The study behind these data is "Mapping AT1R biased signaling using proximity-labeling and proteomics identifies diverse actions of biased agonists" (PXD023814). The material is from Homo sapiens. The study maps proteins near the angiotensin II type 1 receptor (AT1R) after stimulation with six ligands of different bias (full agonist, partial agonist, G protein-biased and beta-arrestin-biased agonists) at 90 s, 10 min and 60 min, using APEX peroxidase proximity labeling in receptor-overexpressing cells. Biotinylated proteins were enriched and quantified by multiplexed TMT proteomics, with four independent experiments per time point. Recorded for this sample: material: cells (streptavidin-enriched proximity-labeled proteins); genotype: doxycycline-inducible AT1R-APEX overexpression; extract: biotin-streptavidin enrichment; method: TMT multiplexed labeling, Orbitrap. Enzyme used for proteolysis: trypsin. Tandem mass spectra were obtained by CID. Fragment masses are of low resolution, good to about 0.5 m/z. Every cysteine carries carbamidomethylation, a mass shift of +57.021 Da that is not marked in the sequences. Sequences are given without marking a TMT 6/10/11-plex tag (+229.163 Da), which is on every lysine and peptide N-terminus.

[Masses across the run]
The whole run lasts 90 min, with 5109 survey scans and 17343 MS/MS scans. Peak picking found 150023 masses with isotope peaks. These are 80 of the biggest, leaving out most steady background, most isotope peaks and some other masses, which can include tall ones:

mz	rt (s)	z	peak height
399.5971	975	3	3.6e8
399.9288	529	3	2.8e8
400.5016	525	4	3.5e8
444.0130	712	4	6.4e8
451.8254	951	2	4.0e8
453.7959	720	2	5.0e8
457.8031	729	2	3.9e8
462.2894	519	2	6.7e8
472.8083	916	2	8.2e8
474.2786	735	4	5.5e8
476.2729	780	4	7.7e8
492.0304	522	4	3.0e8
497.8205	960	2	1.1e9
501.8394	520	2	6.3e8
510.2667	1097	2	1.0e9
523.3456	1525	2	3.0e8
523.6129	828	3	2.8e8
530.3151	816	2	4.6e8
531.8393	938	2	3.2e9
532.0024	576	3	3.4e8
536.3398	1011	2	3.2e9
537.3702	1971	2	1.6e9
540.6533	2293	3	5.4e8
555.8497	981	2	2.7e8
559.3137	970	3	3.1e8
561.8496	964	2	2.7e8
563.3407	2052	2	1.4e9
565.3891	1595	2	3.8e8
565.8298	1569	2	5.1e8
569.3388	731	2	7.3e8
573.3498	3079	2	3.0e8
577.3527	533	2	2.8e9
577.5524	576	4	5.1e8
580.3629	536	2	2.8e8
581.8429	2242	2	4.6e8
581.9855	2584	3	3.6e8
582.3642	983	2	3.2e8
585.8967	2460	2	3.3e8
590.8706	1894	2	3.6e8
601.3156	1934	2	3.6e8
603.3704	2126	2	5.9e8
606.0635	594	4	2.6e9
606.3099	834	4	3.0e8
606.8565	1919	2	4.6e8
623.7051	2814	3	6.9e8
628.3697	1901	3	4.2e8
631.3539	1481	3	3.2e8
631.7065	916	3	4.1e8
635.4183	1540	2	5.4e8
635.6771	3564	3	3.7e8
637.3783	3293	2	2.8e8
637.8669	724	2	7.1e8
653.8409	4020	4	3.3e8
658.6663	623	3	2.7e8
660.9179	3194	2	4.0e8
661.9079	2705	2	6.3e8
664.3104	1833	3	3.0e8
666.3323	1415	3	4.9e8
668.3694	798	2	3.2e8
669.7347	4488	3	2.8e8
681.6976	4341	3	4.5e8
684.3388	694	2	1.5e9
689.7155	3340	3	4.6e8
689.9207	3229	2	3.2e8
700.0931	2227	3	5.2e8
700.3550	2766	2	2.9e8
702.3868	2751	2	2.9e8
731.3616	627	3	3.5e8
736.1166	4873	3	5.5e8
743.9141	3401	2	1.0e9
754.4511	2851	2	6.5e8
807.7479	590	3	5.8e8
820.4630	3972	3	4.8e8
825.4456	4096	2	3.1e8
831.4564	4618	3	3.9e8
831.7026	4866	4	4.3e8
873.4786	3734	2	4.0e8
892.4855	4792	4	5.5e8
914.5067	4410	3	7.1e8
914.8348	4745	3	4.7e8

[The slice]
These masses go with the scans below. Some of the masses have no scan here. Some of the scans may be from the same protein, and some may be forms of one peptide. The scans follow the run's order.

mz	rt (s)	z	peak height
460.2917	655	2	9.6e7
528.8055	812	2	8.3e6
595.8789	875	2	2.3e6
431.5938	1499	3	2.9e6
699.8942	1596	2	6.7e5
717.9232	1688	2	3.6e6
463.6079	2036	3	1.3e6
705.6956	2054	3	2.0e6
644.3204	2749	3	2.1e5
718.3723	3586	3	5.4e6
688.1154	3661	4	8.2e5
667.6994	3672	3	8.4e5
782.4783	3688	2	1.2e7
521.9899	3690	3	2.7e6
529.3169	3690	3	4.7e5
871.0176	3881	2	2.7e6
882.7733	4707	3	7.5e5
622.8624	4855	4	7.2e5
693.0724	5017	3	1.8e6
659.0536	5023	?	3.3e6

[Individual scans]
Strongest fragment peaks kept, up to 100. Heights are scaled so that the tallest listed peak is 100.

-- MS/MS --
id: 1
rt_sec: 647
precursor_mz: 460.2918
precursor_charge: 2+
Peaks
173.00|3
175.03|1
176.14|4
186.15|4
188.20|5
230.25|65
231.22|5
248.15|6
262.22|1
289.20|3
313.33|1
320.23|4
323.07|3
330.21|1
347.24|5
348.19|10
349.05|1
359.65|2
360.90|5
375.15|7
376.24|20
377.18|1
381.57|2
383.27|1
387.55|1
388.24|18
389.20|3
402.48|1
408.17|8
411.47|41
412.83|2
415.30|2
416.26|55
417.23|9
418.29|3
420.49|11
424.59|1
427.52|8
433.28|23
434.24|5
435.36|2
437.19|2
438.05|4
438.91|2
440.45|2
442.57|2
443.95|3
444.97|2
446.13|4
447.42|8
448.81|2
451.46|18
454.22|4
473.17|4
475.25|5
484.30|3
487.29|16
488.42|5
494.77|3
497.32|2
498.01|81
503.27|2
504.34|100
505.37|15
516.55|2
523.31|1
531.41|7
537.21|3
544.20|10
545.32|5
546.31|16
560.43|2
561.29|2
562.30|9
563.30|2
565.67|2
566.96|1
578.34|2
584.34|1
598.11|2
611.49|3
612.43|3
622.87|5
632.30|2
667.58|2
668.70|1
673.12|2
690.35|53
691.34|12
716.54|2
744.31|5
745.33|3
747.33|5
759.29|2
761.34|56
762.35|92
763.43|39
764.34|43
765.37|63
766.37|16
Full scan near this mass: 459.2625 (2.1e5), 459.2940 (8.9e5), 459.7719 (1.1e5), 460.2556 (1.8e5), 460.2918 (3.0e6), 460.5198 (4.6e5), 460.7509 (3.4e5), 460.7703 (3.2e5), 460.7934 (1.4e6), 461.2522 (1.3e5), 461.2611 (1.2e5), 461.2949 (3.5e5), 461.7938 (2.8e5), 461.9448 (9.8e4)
What each peak is: none made
Peptide call: not identified

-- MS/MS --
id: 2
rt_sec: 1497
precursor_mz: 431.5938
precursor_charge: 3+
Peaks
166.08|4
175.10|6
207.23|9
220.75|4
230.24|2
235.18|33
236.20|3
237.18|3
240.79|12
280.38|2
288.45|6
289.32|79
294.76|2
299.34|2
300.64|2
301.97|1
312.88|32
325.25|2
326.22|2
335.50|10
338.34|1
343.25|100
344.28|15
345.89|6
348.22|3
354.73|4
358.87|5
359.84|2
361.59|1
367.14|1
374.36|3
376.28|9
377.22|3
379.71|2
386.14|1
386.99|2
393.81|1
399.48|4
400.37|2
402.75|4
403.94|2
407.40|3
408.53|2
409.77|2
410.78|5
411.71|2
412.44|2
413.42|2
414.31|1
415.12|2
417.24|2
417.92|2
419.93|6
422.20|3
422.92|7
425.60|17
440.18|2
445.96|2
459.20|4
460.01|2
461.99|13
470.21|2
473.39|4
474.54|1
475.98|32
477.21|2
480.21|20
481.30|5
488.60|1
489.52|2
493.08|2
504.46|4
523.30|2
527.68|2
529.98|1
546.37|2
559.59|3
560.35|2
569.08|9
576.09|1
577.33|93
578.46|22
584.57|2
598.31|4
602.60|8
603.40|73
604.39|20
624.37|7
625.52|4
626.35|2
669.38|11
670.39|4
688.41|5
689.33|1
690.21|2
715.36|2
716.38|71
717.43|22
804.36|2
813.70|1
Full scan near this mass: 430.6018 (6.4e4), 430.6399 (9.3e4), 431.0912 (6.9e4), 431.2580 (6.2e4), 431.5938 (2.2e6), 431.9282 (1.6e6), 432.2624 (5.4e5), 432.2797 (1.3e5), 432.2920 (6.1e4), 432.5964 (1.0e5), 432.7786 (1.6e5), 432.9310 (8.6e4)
What each peak is: 175.10 y1, 480.21 y4, 240.79 y4²⁺, 577.33 y5, 289.32 y5²⁺, 345.89 y6²⁺, 603.40 b3, 716.38 b4, 325.25 y3-H2O, 343.25 y3 or b1, 475.98 b6²⁺ or y8²⁺, 425.60 prec-H2O³⁺, 481.30 y4 M+1, 578.46 y5 M+1, 604.39 b3 M+1, 717.43 b4 M+1
Peptide call: LPYLPHPAR [secure, 99%]
Source protein: Taperin (TPRN, Q4KMQ1)

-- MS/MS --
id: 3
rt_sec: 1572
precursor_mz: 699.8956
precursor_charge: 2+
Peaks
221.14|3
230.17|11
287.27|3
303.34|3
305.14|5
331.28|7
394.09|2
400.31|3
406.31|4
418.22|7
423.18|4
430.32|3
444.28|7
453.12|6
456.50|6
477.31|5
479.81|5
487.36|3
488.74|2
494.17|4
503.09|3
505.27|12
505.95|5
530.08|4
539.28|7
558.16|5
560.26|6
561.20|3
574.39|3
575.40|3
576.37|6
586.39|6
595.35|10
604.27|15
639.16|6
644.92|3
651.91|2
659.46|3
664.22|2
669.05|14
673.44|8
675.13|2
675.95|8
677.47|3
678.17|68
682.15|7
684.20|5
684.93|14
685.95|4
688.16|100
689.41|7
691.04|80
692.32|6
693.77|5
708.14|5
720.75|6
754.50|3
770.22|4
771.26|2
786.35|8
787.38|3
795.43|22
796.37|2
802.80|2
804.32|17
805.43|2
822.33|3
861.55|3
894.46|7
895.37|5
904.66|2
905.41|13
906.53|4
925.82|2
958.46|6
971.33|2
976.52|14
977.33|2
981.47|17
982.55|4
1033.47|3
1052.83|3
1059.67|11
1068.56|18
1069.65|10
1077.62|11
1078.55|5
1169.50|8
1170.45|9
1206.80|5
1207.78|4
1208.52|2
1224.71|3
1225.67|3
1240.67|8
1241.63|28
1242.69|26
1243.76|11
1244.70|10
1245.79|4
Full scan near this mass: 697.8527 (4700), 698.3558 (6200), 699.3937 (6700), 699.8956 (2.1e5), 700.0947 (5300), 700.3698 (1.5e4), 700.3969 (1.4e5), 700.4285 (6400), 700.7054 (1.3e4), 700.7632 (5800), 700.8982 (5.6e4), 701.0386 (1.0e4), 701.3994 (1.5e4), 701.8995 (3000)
What each peak is: 423.18 y3, 494.17 y4, 595.35 y5, 795.43 y7, 894.46 y8, 981.47 y9, 1068.56 y10, 331.28 b1, 418.22 b2, 505.27 b3, 604.27 b4, 804.32 b6, 905.41 b7, 976.52 b8, 1077.62 b9, 1224.71 b10, 305.14 y2-NH3, 400.31 b2-H2O, 586.39 b4-H2O, 673.44 b5-H2O, 786.35 b6-H2O, 958.46 b8-H2O, 1059.67 b9-H2O, 576.37 a4, 691.04 prec-H2O²⁺, 787.38 b6-H2O M+1, 796.37 y7 M+1, 805.43 b6 M+1, 895.37 y8 M+1, 906.53 b7 M+1, 977.33 b8 M+1, 982.55 y9 M+1, 1069.65 y10 M+1, 1078.55 b9 M+1, 1225.67 b10 M+1
Peptide call: TSSVSLTATFR [secure, 99%]
Source protein: Zinc finger CCCH-type antiviral protein 1 (ZC3HAV1, Q7Z2W4)

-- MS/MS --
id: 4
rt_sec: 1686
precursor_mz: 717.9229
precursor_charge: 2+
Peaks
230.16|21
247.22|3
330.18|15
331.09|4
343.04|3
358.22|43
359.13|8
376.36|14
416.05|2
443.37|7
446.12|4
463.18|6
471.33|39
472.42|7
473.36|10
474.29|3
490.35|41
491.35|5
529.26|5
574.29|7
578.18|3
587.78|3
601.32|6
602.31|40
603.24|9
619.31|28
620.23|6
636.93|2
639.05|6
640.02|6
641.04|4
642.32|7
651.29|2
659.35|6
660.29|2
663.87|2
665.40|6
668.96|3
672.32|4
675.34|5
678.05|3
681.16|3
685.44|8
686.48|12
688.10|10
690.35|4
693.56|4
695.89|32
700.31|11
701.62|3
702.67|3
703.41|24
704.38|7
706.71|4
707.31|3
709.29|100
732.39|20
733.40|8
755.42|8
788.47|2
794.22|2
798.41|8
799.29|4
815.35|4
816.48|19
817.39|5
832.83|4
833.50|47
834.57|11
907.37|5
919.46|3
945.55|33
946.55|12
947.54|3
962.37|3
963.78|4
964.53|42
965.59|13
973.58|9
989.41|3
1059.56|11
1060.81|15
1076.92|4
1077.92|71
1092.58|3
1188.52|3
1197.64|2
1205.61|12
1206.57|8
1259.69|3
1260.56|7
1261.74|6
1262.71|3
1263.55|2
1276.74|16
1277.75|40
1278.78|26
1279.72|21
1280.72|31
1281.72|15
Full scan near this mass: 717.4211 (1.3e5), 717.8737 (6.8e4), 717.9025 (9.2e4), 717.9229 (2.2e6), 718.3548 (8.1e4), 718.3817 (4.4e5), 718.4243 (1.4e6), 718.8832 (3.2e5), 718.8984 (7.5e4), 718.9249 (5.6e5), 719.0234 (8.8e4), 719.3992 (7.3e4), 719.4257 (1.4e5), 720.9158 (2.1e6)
What each peak is: 376.36 y1, 490.35 y2, 619.31 y3, 732.39 y4, 833.50 y5, 964.53 y6, 358.22 b1, 471.33 b2, 602.31 b3, 703.41 b4, 816.48 b5, 945.55 b6, 1059.56 b7, 473.36 y2-NH3, 601.32 y3-H2O, 685.44 b4-H2O, 798.41 b5-H2O, 330.18 a1, 443.37 a2, 574.29 a3, 788.47 a5, 709.29 prec-H2O²⁺, 359.13 b1 M+1, 472.42 b2 M+1, 474.29 y2-NH3 M+1, 491.35 y2 M+1, 603.24 b3 M+1, 620.23 y3 M+1, 704.38 b4 M+1, 733.40 y4 M+1, 799.29 b5-H2O M+1, 817.39 b5 M+1, 834.57 y5 M+1, 965.59 y6 M+1
Peptide call: QLMTLENK [secure, 99%]
Source protein: Serine/threonine-protein kinase TAO1 (TAOK1, Q7L7X3)

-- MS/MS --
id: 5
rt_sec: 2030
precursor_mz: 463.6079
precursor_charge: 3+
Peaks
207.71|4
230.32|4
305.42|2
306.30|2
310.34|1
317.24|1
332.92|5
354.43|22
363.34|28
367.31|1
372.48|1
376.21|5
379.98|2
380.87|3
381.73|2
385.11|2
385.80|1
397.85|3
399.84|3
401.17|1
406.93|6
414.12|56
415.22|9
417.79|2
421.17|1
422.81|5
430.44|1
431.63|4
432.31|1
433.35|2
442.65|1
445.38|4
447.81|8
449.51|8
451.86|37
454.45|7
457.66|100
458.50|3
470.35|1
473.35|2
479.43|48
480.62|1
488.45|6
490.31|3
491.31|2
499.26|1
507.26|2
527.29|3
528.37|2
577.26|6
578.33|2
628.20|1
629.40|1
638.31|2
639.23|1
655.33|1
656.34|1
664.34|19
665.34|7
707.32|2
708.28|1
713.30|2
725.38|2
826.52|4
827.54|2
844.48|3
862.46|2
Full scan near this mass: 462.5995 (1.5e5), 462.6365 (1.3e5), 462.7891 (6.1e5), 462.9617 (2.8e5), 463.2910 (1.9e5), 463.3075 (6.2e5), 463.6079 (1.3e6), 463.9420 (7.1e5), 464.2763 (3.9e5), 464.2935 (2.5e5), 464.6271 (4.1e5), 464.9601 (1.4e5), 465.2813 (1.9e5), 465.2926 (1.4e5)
What each peak is: 414.12 y4, 207.71 y4²⁺, 527.29 y5, 363.34 y7²⁺, 406.93 y8²⁺, 577.26 b3, 664.34 b4, 488.45 b7²⁺, 354.43 y7-H2O²⁺, 844.48 b6-H2O, 479.43 b7-H2O²⁺, 457.66 prec-H2O³⁺, 415.22 y4 M+1, 578.33 b3 M+1, 665.34 b4 M+1
Peptide call: TVFSPTLPAAR [secure, 99%]
Source protein: Zinc finger CCCH-type antiviral protein 1 (ZC3HAV1, Q7Z2W4)

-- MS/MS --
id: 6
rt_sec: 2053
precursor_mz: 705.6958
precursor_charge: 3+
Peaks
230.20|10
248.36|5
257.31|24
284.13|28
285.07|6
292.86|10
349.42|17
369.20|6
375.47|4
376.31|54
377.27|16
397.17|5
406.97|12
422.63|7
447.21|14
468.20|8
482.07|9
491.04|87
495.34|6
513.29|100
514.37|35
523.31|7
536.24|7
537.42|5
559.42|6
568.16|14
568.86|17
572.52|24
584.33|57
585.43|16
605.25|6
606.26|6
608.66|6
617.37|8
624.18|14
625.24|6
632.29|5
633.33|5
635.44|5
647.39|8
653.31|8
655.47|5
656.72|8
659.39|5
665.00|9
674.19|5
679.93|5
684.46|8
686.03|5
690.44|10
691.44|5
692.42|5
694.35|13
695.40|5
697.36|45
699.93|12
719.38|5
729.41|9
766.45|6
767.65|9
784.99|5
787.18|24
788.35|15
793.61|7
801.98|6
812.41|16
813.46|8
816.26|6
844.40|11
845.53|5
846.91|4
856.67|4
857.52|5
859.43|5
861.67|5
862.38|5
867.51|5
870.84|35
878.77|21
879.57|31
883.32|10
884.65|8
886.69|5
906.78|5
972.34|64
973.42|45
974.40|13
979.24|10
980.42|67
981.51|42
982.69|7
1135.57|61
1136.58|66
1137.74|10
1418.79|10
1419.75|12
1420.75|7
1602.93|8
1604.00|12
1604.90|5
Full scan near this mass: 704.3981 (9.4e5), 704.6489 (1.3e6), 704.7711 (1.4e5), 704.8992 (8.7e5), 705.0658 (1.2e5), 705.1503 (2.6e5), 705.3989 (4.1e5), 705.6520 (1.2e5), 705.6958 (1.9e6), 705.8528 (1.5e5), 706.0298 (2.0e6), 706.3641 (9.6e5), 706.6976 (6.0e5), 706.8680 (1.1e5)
What each peak is: 376.31 y1, 513.29 y2, 257.31 y2²⁺, 584.33 y3, 292.86 y3²⁺, 697.36 y4, 349.42 y4²⁺, 812.41 y5, 406.97 y5²⁺, 883.32 y6, 980.42 y7, 491.04 y7²⁺, 572.52 y8²⁺, 665.00 y10²⁺, 624.18 b3, 787.18 b4, 844.40 b5, 972.34 b6, 1135.57 b7, 568.16 b7²⁺, 1418.79 b10, 766.45 b11²⁺, 801.98 b12²⁺, 870.84 b13²⁺, 495.34 y2-H2O, 699.93 prec-H2O³⁺, 514.37 y2 M+1, 585.43 y3 M+1, 625.24 b3 M+1, 788.35 b4 M+1, 813.46 y5 M+1, 845.53 b5 M+1, 973.42 b6 M+1, 981.51 y7 M+1
Peptide call: FCSYGQYPADLAHK [secure, 99%]
Source protein: Adenomatous polyposis coli protein (APC, P25054)

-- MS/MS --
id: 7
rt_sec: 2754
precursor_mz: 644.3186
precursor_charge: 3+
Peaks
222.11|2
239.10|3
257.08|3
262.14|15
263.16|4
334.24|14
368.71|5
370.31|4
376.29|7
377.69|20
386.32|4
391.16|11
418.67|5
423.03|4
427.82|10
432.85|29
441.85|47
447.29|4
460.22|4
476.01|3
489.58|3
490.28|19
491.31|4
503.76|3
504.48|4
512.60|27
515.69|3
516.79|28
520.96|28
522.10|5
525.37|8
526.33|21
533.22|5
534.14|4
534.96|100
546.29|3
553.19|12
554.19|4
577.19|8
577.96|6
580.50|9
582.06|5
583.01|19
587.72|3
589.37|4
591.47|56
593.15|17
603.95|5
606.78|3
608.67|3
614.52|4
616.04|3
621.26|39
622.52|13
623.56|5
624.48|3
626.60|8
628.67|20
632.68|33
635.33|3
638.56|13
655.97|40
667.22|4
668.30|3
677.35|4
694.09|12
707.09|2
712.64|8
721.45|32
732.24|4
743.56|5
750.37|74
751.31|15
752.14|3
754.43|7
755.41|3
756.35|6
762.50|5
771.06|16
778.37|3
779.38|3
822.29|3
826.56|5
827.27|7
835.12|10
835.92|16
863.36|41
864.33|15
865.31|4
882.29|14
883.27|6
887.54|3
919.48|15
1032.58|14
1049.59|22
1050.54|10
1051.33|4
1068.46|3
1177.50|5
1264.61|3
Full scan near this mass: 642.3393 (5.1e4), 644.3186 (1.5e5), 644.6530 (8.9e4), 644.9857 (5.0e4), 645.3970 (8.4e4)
What each peak is: 262.14 y2, 391.16 y3, 490.28 y4, 621.26 y5, 750.37 y6, 863.36 y7, 1049.59 y8, 1177.50 y9, 589.37 y9²⁺, 1264.61 y10, 632.68 y10²⁺, 553.19 b2, 334.24 b3²⁺, 754.43 b4, 377.69 b4²⁺, 441.85 b5²⁺, 1068.46 b6, 534.96 b6²⁺, 591.47 b7²⁺, 655.97 b8²⁺, 721.45 b9²⁺, 771.06 b10²⁺, 580.50 y9-H2O²⁺, 638.56 prec-H2O³⁺, 491.31 y4 M+1, 554.19 b2 M+1, 751.31 y6 M+1, 755.41 b4 M+1, 864.33 y7 M+1
Peptide call: WHNSQWLEMVESR [secure, 99%]
Source protein: Kinesin-associated protein 3 (KIFAP3, Q92845)

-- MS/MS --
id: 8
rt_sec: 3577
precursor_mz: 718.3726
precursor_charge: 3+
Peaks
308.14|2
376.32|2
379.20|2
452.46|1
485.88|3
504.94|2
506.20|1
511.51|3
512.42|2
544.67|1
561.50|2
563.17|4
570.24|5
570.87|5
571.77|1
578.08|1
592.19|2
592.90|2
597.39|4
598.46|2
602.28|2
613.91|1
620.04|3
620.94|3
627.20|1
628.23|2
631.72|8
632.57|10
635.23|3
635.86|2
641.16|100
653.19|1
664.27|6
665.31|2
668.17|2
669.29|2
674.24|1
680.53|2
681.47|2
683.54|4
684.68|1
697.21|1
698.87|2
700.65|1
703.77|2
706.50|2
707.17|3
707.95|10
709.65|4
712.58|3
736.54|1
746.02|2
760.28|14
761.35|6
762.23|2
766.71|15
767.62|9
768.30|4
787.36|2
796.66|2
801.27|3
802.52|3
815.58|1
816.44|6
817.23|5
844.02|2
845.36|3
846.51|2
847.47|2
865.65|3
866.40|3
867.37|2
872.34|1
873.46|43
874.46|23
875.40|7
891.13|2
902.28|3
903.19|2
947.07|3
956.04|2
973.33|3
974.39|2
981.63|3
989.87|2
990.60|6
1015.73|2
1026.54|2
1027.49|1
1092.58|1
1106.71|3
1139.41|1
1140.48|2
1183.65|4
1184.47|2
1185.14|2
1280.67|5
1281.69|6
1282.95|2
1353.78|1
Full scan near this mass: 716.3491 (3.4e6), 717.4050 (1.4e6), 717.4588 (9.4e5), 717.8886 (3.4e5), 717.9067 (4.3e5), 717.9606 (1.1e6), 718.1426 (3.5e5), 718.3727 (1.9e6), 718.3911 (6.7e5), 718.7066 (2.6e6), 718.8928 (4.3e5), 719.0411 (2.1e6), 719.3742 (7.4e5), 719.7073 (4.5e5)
What each peak is: 563.17 y4, 664.27 y5, 801.27 y6, 902.28 y7, 973.33 y8, 1183.65 y10, 592.19 y10²⁺, 1280.67 y11, 641.16 y11²⁺, 597.39 b3, 760.28 b4, 873.46 b5, 631.72 y11-H2O²⁺, 665.31 y5 M+1, 761.35 b4 M+1, 874.46 b5 M+1, 903.19 y7 M+1, 974.39 y8 M+1, 1184.47 y10 M+1
Peptide call: GYFYIPPLATHTICDR [secure, 99%]
Source protein: Membrane cofactor protein (CD46, P15529)

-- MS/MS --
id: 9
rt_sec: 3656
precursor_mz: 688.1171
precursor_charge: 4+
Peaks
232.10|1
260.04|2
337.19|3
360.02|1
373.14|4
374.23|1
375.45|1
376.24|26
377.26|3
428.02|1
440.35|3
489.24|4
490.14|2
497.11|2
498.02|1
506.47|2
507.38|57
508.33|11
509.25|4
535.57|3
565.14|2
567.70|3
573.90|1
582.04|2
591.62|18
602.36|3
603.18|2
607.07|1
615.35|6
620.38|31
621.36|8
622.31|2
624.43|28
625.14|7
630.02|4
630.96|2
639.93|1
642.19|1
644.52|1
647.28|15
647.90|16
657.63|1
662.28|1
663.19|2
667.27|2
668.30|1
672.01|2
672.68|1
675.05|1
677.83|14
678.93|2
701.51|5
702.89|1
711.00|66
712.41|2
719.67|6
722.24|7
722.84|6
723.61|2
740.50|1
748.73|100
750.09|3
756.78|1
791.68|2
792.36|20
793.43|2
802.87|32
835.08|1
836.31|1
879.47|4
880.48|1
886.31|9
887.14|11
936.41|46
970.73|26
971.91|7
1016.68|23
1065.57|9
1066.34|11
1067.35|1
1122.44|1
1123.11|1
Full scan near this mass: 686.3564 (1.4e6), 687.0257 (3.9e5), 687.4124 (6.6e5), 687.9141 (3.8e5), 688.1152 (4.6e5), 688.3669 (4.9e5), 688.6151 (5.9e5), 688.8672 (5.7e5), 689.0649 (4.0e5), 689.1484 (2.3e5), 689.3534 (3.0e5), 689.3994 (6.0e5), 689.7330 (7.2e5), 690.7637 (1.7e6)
What each peak is: 376.24 y1, 507.38 y2, 620.38 y3, 879.47 y5, 440.35 y5²⁺, 1065.57 b8, 722.84 b11²⁺, 886.31 b14²⁺, 802.87 b12²⁺ or y19³⁺, 936.41 b7 or b15²⁺, 377.26 y1 M+1, 508.33 y2 M+1, 621.36 y3 M+1, 880.48 y5 M+1
Peptide call: NPMPAPVEHQICPAVCVLMK [secure, 99%]
Source protein: Adenomatous polyposis coli protein (APC, P25054)

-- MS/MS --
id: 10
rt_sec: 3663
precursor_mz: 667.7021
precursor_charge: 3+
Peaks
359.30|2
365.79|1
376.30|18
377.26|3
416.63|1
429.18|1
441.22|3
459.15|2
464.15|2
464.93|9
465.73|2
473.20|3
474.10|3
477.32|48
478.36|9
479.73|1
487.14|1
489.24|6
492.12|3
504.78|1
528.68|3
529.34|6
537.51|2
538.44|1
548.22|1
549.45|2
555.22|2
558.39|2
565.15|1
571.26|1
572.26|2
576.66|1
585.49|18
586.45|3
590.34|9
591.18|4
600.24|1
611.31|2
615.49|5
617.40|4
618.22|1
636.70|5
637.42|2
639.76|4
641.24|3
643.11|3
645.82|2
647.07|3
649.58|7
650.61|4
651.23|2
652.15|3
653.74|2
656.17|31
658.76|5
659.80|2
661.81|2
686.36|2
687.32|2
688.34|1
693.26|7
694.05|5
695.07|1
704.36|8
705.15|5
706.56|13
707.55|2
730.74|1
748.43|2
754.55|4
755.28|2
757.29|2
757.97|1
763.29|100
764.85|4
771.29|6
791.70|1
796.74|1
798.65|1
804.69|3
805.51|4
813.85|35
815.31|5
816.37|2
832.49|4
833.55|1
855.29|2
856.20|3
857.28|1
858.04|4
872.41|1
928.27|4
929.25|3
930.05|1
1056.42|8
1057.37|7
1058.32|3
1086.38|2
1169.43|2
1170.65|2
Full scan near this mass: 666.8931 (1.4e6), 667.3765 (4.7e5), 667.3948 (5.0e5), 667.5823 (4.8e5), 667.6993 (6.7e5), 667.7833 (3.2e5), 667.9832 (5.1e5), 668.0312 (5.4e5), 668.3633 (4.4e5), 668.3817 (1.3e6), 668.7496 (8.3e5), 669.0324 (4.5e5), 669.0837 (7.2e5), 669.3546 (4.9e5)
What each peak is: 376.30 y1, 477.32 y2, 590.34 y3, 704.36 y4, 832.49 y5, 473.20 y6²⁺, 1056.42 b6, 585.49 b7²⁺, 706.56 b9²⁺, 763.29 b10²⁺, 813.85 b11²⁺, 686.36 y4-H2O, 464.93 y6-NH3²⁺ or b5²⁺, 377.26 y1 M+1, 478.36 y2 M+1, 591.18 y3 M+1, 833.55 y5 M+1
Peptide call: DWYYAQLQNLTK [secure, 99%]
Source protein: Adenomatous polyposis coli protein (APC, P25054)

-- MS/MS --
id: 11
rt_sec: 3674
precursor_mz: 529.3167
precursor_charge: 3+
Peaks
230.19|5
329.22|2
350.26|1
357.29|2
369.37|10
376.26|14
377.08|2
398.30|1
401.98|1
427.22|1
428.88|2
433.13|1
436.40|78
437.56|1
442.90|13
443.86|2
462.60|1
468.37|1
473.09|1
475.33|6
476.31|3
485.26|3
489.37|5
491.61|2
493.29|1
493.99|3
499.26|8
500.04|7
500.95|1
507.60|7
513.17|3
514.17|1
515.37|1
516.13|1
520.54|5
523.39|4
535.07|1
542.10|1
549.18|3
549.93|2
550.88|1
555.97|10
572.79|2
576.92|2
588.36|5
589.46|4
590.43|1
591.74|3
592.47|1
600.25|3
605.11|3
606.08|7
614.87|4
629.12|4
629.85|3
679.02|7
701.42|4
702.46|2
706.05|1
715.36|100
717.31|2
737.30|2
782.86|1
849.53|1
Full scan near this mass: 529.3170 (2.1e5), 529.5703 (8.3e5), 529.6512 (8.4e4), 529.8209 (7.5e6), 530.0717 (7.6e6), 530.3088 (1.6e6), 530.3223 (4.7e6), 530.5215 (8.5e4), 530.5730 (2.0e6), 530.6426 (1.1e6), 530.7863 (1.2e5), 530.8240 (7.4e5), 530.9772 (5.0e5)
What each peak is: 376.26 y1, 489.37 y2, 493.99 y7²⁺, 572.79 y9²⁺, 329.22 b1, 600.25 b4, 369.37 b5²⁺, 606.08 b10²⁺, 377.08 y1 M+1
Peptide call: VLASDAAAFLK, carrying a sodium ion in place of a proton (+21.982 Da) at an undetermined site [uncertain, 40%]
Source protein: Epidermal growth factor receptor substrate 15 (EPS15, P42566), if the peptide is right

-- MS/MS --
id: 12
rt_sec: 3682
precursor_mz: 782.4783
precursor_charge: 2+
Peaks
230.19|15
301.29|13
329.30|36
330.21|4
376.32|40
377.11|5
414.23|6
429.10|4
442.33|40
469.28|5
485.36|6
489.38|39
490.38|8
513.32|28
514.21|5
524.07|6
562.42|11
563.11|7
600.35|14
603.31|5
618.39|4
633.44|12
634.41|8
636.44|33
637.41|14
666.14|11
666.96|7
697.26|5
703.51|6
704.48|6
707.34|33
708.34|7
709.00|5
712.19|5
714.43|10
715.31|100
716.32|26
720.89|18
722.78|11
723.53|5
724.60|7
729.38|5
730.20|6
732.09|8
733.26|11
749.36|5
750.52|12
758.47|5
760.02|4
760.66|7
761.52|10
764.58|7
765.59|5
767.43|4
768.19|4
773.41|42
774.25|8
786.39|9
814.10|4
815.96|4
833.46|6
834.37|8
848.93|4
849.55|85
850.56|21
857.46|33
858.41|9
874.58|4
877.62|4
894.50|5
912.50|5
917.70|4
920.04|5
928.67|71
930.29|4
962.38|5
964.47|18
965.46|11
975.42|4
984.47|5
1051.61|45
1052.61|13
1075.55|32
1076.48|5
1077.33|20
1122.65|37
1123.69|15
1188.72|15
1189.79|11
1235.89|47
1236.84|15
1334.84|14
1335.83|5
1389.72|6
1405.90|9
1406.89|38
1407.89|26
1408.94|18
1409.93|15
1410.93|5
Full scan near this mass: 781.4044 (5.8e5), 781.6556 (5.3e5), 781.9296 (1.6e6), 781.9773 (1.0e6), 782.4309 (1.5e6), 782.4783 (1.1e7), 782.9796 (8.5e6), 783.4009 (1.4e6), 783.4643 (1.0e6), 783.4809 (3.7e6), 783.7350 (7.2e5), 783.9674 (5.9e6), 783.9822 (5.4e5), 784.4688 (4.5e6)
What each peak is: 376.32 y1, 489.38 y2, 636.44 y3, 707.34 y4, 849.55 y6, 964.47 y7, 1051.61 y8, 1122.65 y9, 1235.89 y10, 329.30 b1, 442.33 b2, 513.32 b3, 600.35 b4, 715.31 b5, 786.39 b6, 857.46 b7, 928.67 b8, 1075.55 b9, 1188.72 b10, 761.52 y5-NH3, 301.29 a1, 485.36 a3, 758.47 a6, 773.41 prec-H2O²⁺, 490.38 y2 M+1, 514.21 b3 M+1, 637.41 y3 M+1, 708.34 y4 M+1, 716.32 b5 M+1, 850.56 y6 M+1, 858.41 b7 M+1, 965.46 y7 M+1, 1052.61 y8 M+1, 1076.48 b9 M+1, 1123.69 y9 M+1, 1189.79 b10 M+1, 1236.84 y10 M+1
Peptide call: VLASDAAAFLK [secure, 99%]
Source protein: Epidermal growth factor receptor substrate 15 (EPS15, P42566)

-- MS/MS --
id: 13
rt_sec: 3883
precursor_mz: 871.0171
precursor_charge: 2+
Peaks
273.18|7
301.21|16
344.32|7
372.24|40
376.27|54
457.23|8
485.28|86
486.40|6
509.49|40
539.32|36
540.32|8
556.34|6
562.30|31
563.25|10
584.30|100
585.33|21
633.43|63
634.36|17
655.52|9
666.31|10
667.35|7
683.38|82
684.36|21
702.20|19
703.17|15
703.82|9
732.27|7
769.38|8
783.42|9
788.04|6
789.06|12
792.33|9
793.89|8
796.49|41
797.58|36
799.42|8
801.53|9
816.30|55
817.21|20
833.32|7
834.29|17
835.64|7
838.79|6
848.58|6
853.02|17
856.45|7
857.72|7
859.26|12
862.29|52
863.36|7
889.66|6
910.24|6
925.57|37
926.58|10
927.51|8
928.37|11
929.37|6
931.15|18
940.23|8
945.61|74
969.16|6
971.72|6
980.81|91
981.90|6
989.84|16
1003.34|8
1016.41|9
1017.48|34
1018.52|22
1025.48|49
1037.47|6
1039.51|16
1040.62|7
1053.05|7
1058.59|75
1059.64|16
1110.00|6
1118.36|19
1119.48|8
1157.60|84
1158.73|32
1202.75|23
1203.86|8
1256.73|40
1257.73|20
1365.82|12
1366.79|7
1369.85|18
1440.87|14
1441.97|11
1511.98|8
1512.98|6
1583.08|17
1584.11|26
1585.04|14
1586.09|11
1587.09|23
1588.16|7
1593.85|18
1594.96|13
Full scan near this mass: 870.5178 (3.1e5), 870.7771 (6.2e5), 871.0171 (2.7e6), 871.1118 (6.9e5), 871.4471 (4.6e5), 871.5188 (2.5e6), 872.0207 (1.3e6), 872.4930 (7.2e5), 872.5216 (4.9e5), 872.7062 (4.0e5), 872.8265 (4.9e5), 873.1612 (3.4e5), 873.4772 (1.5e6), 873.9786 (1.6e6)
What each peak is: 376.27 y1, 539.32 y2, 816.30 y4, 945.61 y5, 1058.59 y6, 1157.60 y7, 1256.73 y8, 1369.85 y9, 1440.87 y10, 301.21 b1, 372.24 b2, 485.28 b3, 584.30 b4, 683.38 b5, 796.49 b6, 925.57 b7, 1039.51 b8, 1202.75 b9, 1365.82 b10, 799.42 y4-NH3, 273.18 a1, 344.32 a2, 457.23 a3, 556.34 a4, 862.29 prec-H2O²⁺, 486.40 b3 M+1, 540.32 y2 M+1, 585.33 b4 M+1, 817.21 y4 M+1, 926.58 b7 M+1, 1059.64 y6 M+1, 1158.73 y7 M+1, 1203.86 b9 M+1, 1257.73 y8 M+1, 1366.79 b10 M+1, 1441.97 y10 M+1
Peptide call: AALVVLENYYK [secure, 99%]
Source protein: Vang-like protein 1 (VANGL1, Q8TAA9)

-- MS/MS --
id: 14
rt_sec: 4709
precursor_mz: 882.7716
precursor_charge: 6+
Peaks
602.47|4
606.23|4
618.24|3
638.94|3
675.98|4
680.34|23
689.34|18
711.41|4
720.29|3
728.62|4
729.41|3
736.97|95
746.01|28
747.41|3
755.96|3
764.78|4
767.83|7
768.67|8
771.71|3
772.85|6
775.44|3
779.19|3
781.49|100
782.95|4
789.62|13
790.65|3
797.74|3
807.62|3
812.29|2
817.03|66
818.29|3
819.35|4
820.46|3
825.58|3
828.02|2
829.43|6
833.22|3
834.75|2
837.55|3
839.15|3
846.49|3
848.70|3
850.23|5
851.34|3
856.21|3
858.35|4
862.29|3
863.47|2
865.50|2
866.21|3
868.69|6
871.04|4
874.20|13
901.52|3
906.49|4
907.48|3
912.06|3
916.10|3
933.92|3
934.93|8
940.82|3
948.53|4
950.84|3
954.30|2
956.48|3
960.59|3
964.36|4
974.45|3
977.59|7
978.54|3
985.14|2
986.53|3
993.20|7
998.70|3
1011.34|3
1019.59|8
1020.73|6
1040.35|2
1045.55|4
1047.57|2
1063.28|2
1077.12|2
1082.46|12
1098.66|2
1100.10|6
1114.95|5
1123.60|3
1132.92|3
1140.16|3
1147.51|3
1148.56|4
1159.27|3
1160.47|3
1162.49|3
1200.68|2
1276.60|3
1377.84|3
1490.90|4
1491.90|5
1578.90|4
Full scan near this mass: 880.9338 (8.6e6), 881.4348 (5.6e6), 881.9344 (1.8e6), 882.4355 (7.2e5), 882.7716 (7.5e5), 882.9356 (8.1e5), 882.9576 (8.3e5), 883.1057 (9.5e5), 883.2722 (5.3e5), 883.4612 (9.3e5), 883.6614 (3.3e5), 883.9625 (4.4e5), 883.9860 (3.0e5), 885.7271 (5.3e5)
What each peak is: none made
Peptide call: no reliable match

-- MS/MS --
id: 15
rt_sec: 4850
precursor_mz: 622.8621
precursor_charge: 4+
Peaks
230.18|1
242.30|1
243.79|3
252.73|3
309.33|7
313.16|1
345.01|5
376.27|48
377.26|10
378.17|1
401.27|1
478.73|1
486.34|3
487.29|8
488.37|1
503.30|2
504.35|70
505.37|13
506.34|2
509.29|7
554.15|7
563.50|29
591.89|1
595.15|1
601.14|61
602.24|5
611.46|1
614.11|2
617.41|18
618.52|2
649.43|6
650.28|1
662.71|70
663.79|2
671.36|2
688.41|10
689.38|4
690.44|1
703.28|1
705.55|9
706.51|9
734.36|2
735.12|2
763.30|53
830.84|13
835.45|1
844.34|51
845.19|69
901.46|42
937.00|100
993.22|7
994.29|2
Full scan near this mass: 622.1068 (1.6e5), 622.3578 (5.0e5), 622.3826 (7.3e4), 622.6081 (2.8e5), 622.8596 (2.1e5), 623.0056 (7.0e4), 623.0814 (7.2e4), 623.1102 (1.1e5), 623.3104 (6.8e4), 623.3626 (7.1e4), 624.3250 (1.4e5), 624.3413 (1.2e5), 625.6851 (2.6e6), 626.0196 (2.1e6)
What each peak is: 376.27 y1, 504.35 y2, 252.73 y2²⁺, 617.41 y3, 309.33 y3²⁺, 688.41 y4, 345.01 y4²⁺, 649.43 b9²⁺, 763.30 b12²⁺, 844.34 b13²⁺, 901.46 b14²⁺, 937.00 b15²⁺, 993.22 b16²⁺, 486.34 y2-H2O, 487.29 y2-NH3, 377.26 y1 M+1, 488.37 y2-NH3 M+1, 505.37 y2 M+1, 689.38 y4 M+1
Peptide call: YPTVHEIEVIGGYLALQK [secure, 99%]
Source protein: Taperin (TPRN, Q4KMQ1)

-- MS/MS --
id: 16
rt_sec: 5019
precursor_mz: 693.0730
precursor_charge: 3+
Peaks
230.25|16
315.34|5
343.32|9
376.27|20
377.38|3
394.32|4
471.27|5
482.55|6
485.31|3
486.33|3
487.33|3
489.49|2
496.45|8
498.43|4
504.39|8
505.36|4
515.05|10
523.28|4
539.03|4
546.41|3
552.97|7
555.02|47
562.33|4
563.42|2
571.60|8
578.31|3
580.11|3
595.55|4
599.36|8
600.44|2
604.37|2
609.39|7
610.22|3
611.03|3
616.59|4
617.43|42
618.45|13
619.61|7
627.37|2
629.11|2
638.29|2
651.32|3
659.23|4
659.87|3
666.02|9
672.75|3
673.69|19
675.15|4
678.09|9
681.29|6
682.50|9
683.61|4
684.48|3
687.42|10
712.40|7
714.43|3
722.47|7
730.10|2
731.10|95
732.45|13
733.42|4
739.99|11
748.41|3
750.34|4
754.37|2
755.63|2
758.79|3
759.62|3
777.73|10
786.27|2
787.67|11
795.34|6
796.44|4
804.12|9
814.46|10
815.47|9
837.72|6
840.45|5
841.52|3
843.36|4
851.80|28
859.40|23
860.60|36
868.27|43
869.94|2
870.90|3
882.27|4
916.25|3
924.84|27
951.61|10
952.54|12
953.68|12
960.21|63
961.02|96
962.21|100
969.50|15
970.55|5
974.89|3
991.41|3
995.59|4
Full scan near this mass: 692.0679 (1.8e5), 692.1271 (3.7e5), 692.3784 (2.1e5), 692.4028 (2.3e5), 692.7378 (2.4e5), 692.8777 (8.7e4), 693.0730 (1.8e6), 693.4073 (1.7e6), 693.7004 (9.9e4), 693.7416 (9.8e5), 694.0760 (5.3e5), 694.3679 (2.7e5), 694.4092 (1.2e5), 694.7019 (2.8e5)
What each peak is: none made
Peptide call: no reliable match

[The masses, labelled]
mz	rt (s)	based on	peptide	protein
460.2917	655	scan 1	unassigned	-
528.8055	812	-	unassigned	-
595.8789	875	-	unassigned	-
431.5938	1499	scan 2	LPYLPHPAR	TPRN
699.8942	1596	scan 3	TSSVSLTATFR	ZC3HAV1
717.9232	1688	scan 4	QLMTLENK	TAOK1
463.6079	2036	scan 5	TVFSPTLPAAR	ZC3HAV1
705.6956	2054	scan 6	FCSYGQYPADLAHK	APC
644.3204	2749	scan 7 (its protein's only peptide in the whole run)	WHNSQWLEMVESR	KIFAP3 (rests on one peptide)
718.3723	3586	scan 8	GYFYIPPLATHTICDR	CD46
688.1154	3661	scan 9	NPMPAPVEHQICPAVCVLMK	APC
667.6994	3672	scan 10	DWYYAQLQNLTK	APC
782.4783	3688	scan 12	VLASDAAAFLK	EPS15
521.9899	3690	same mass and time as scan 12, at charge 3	VLASDAAAFLK	EPS15
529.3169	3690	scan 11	VLASDAAAFLK, carrying a sodium ion in place of a proton (+21.982 Da) at an undetermined site (only a guess)	EPS15, if the peptide is right
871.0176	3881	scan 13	AALVVLENYYK	VANGL1
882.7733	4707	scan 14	unassigned	-
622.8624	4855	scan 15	YPTVHEIEVIGGYLALQK	TPRN
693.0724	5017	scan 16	unassigned	-
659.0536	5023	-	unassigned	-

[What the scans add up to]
- Scans 2 and 15: 2 peptides of Taperin (TPRN, Q4KMQ1). These scans cover residues 472-480 and 546-563 of its 711 residues.
- Scans 3 and 5: 2 peptides of Zinc finger CCCH-type antiviral protein 1 (ZC3HAV1, Q7Z2W4). These scans cover residues 375-385 and 705-715 of its 902 residues.
- Scans 6, 9 and 10: 3 peptides of Adenomatous polyposis coli protein (APC, P25054). These scans cover residues 156-167, 436-455 and 994-1007 of its 2843 residues.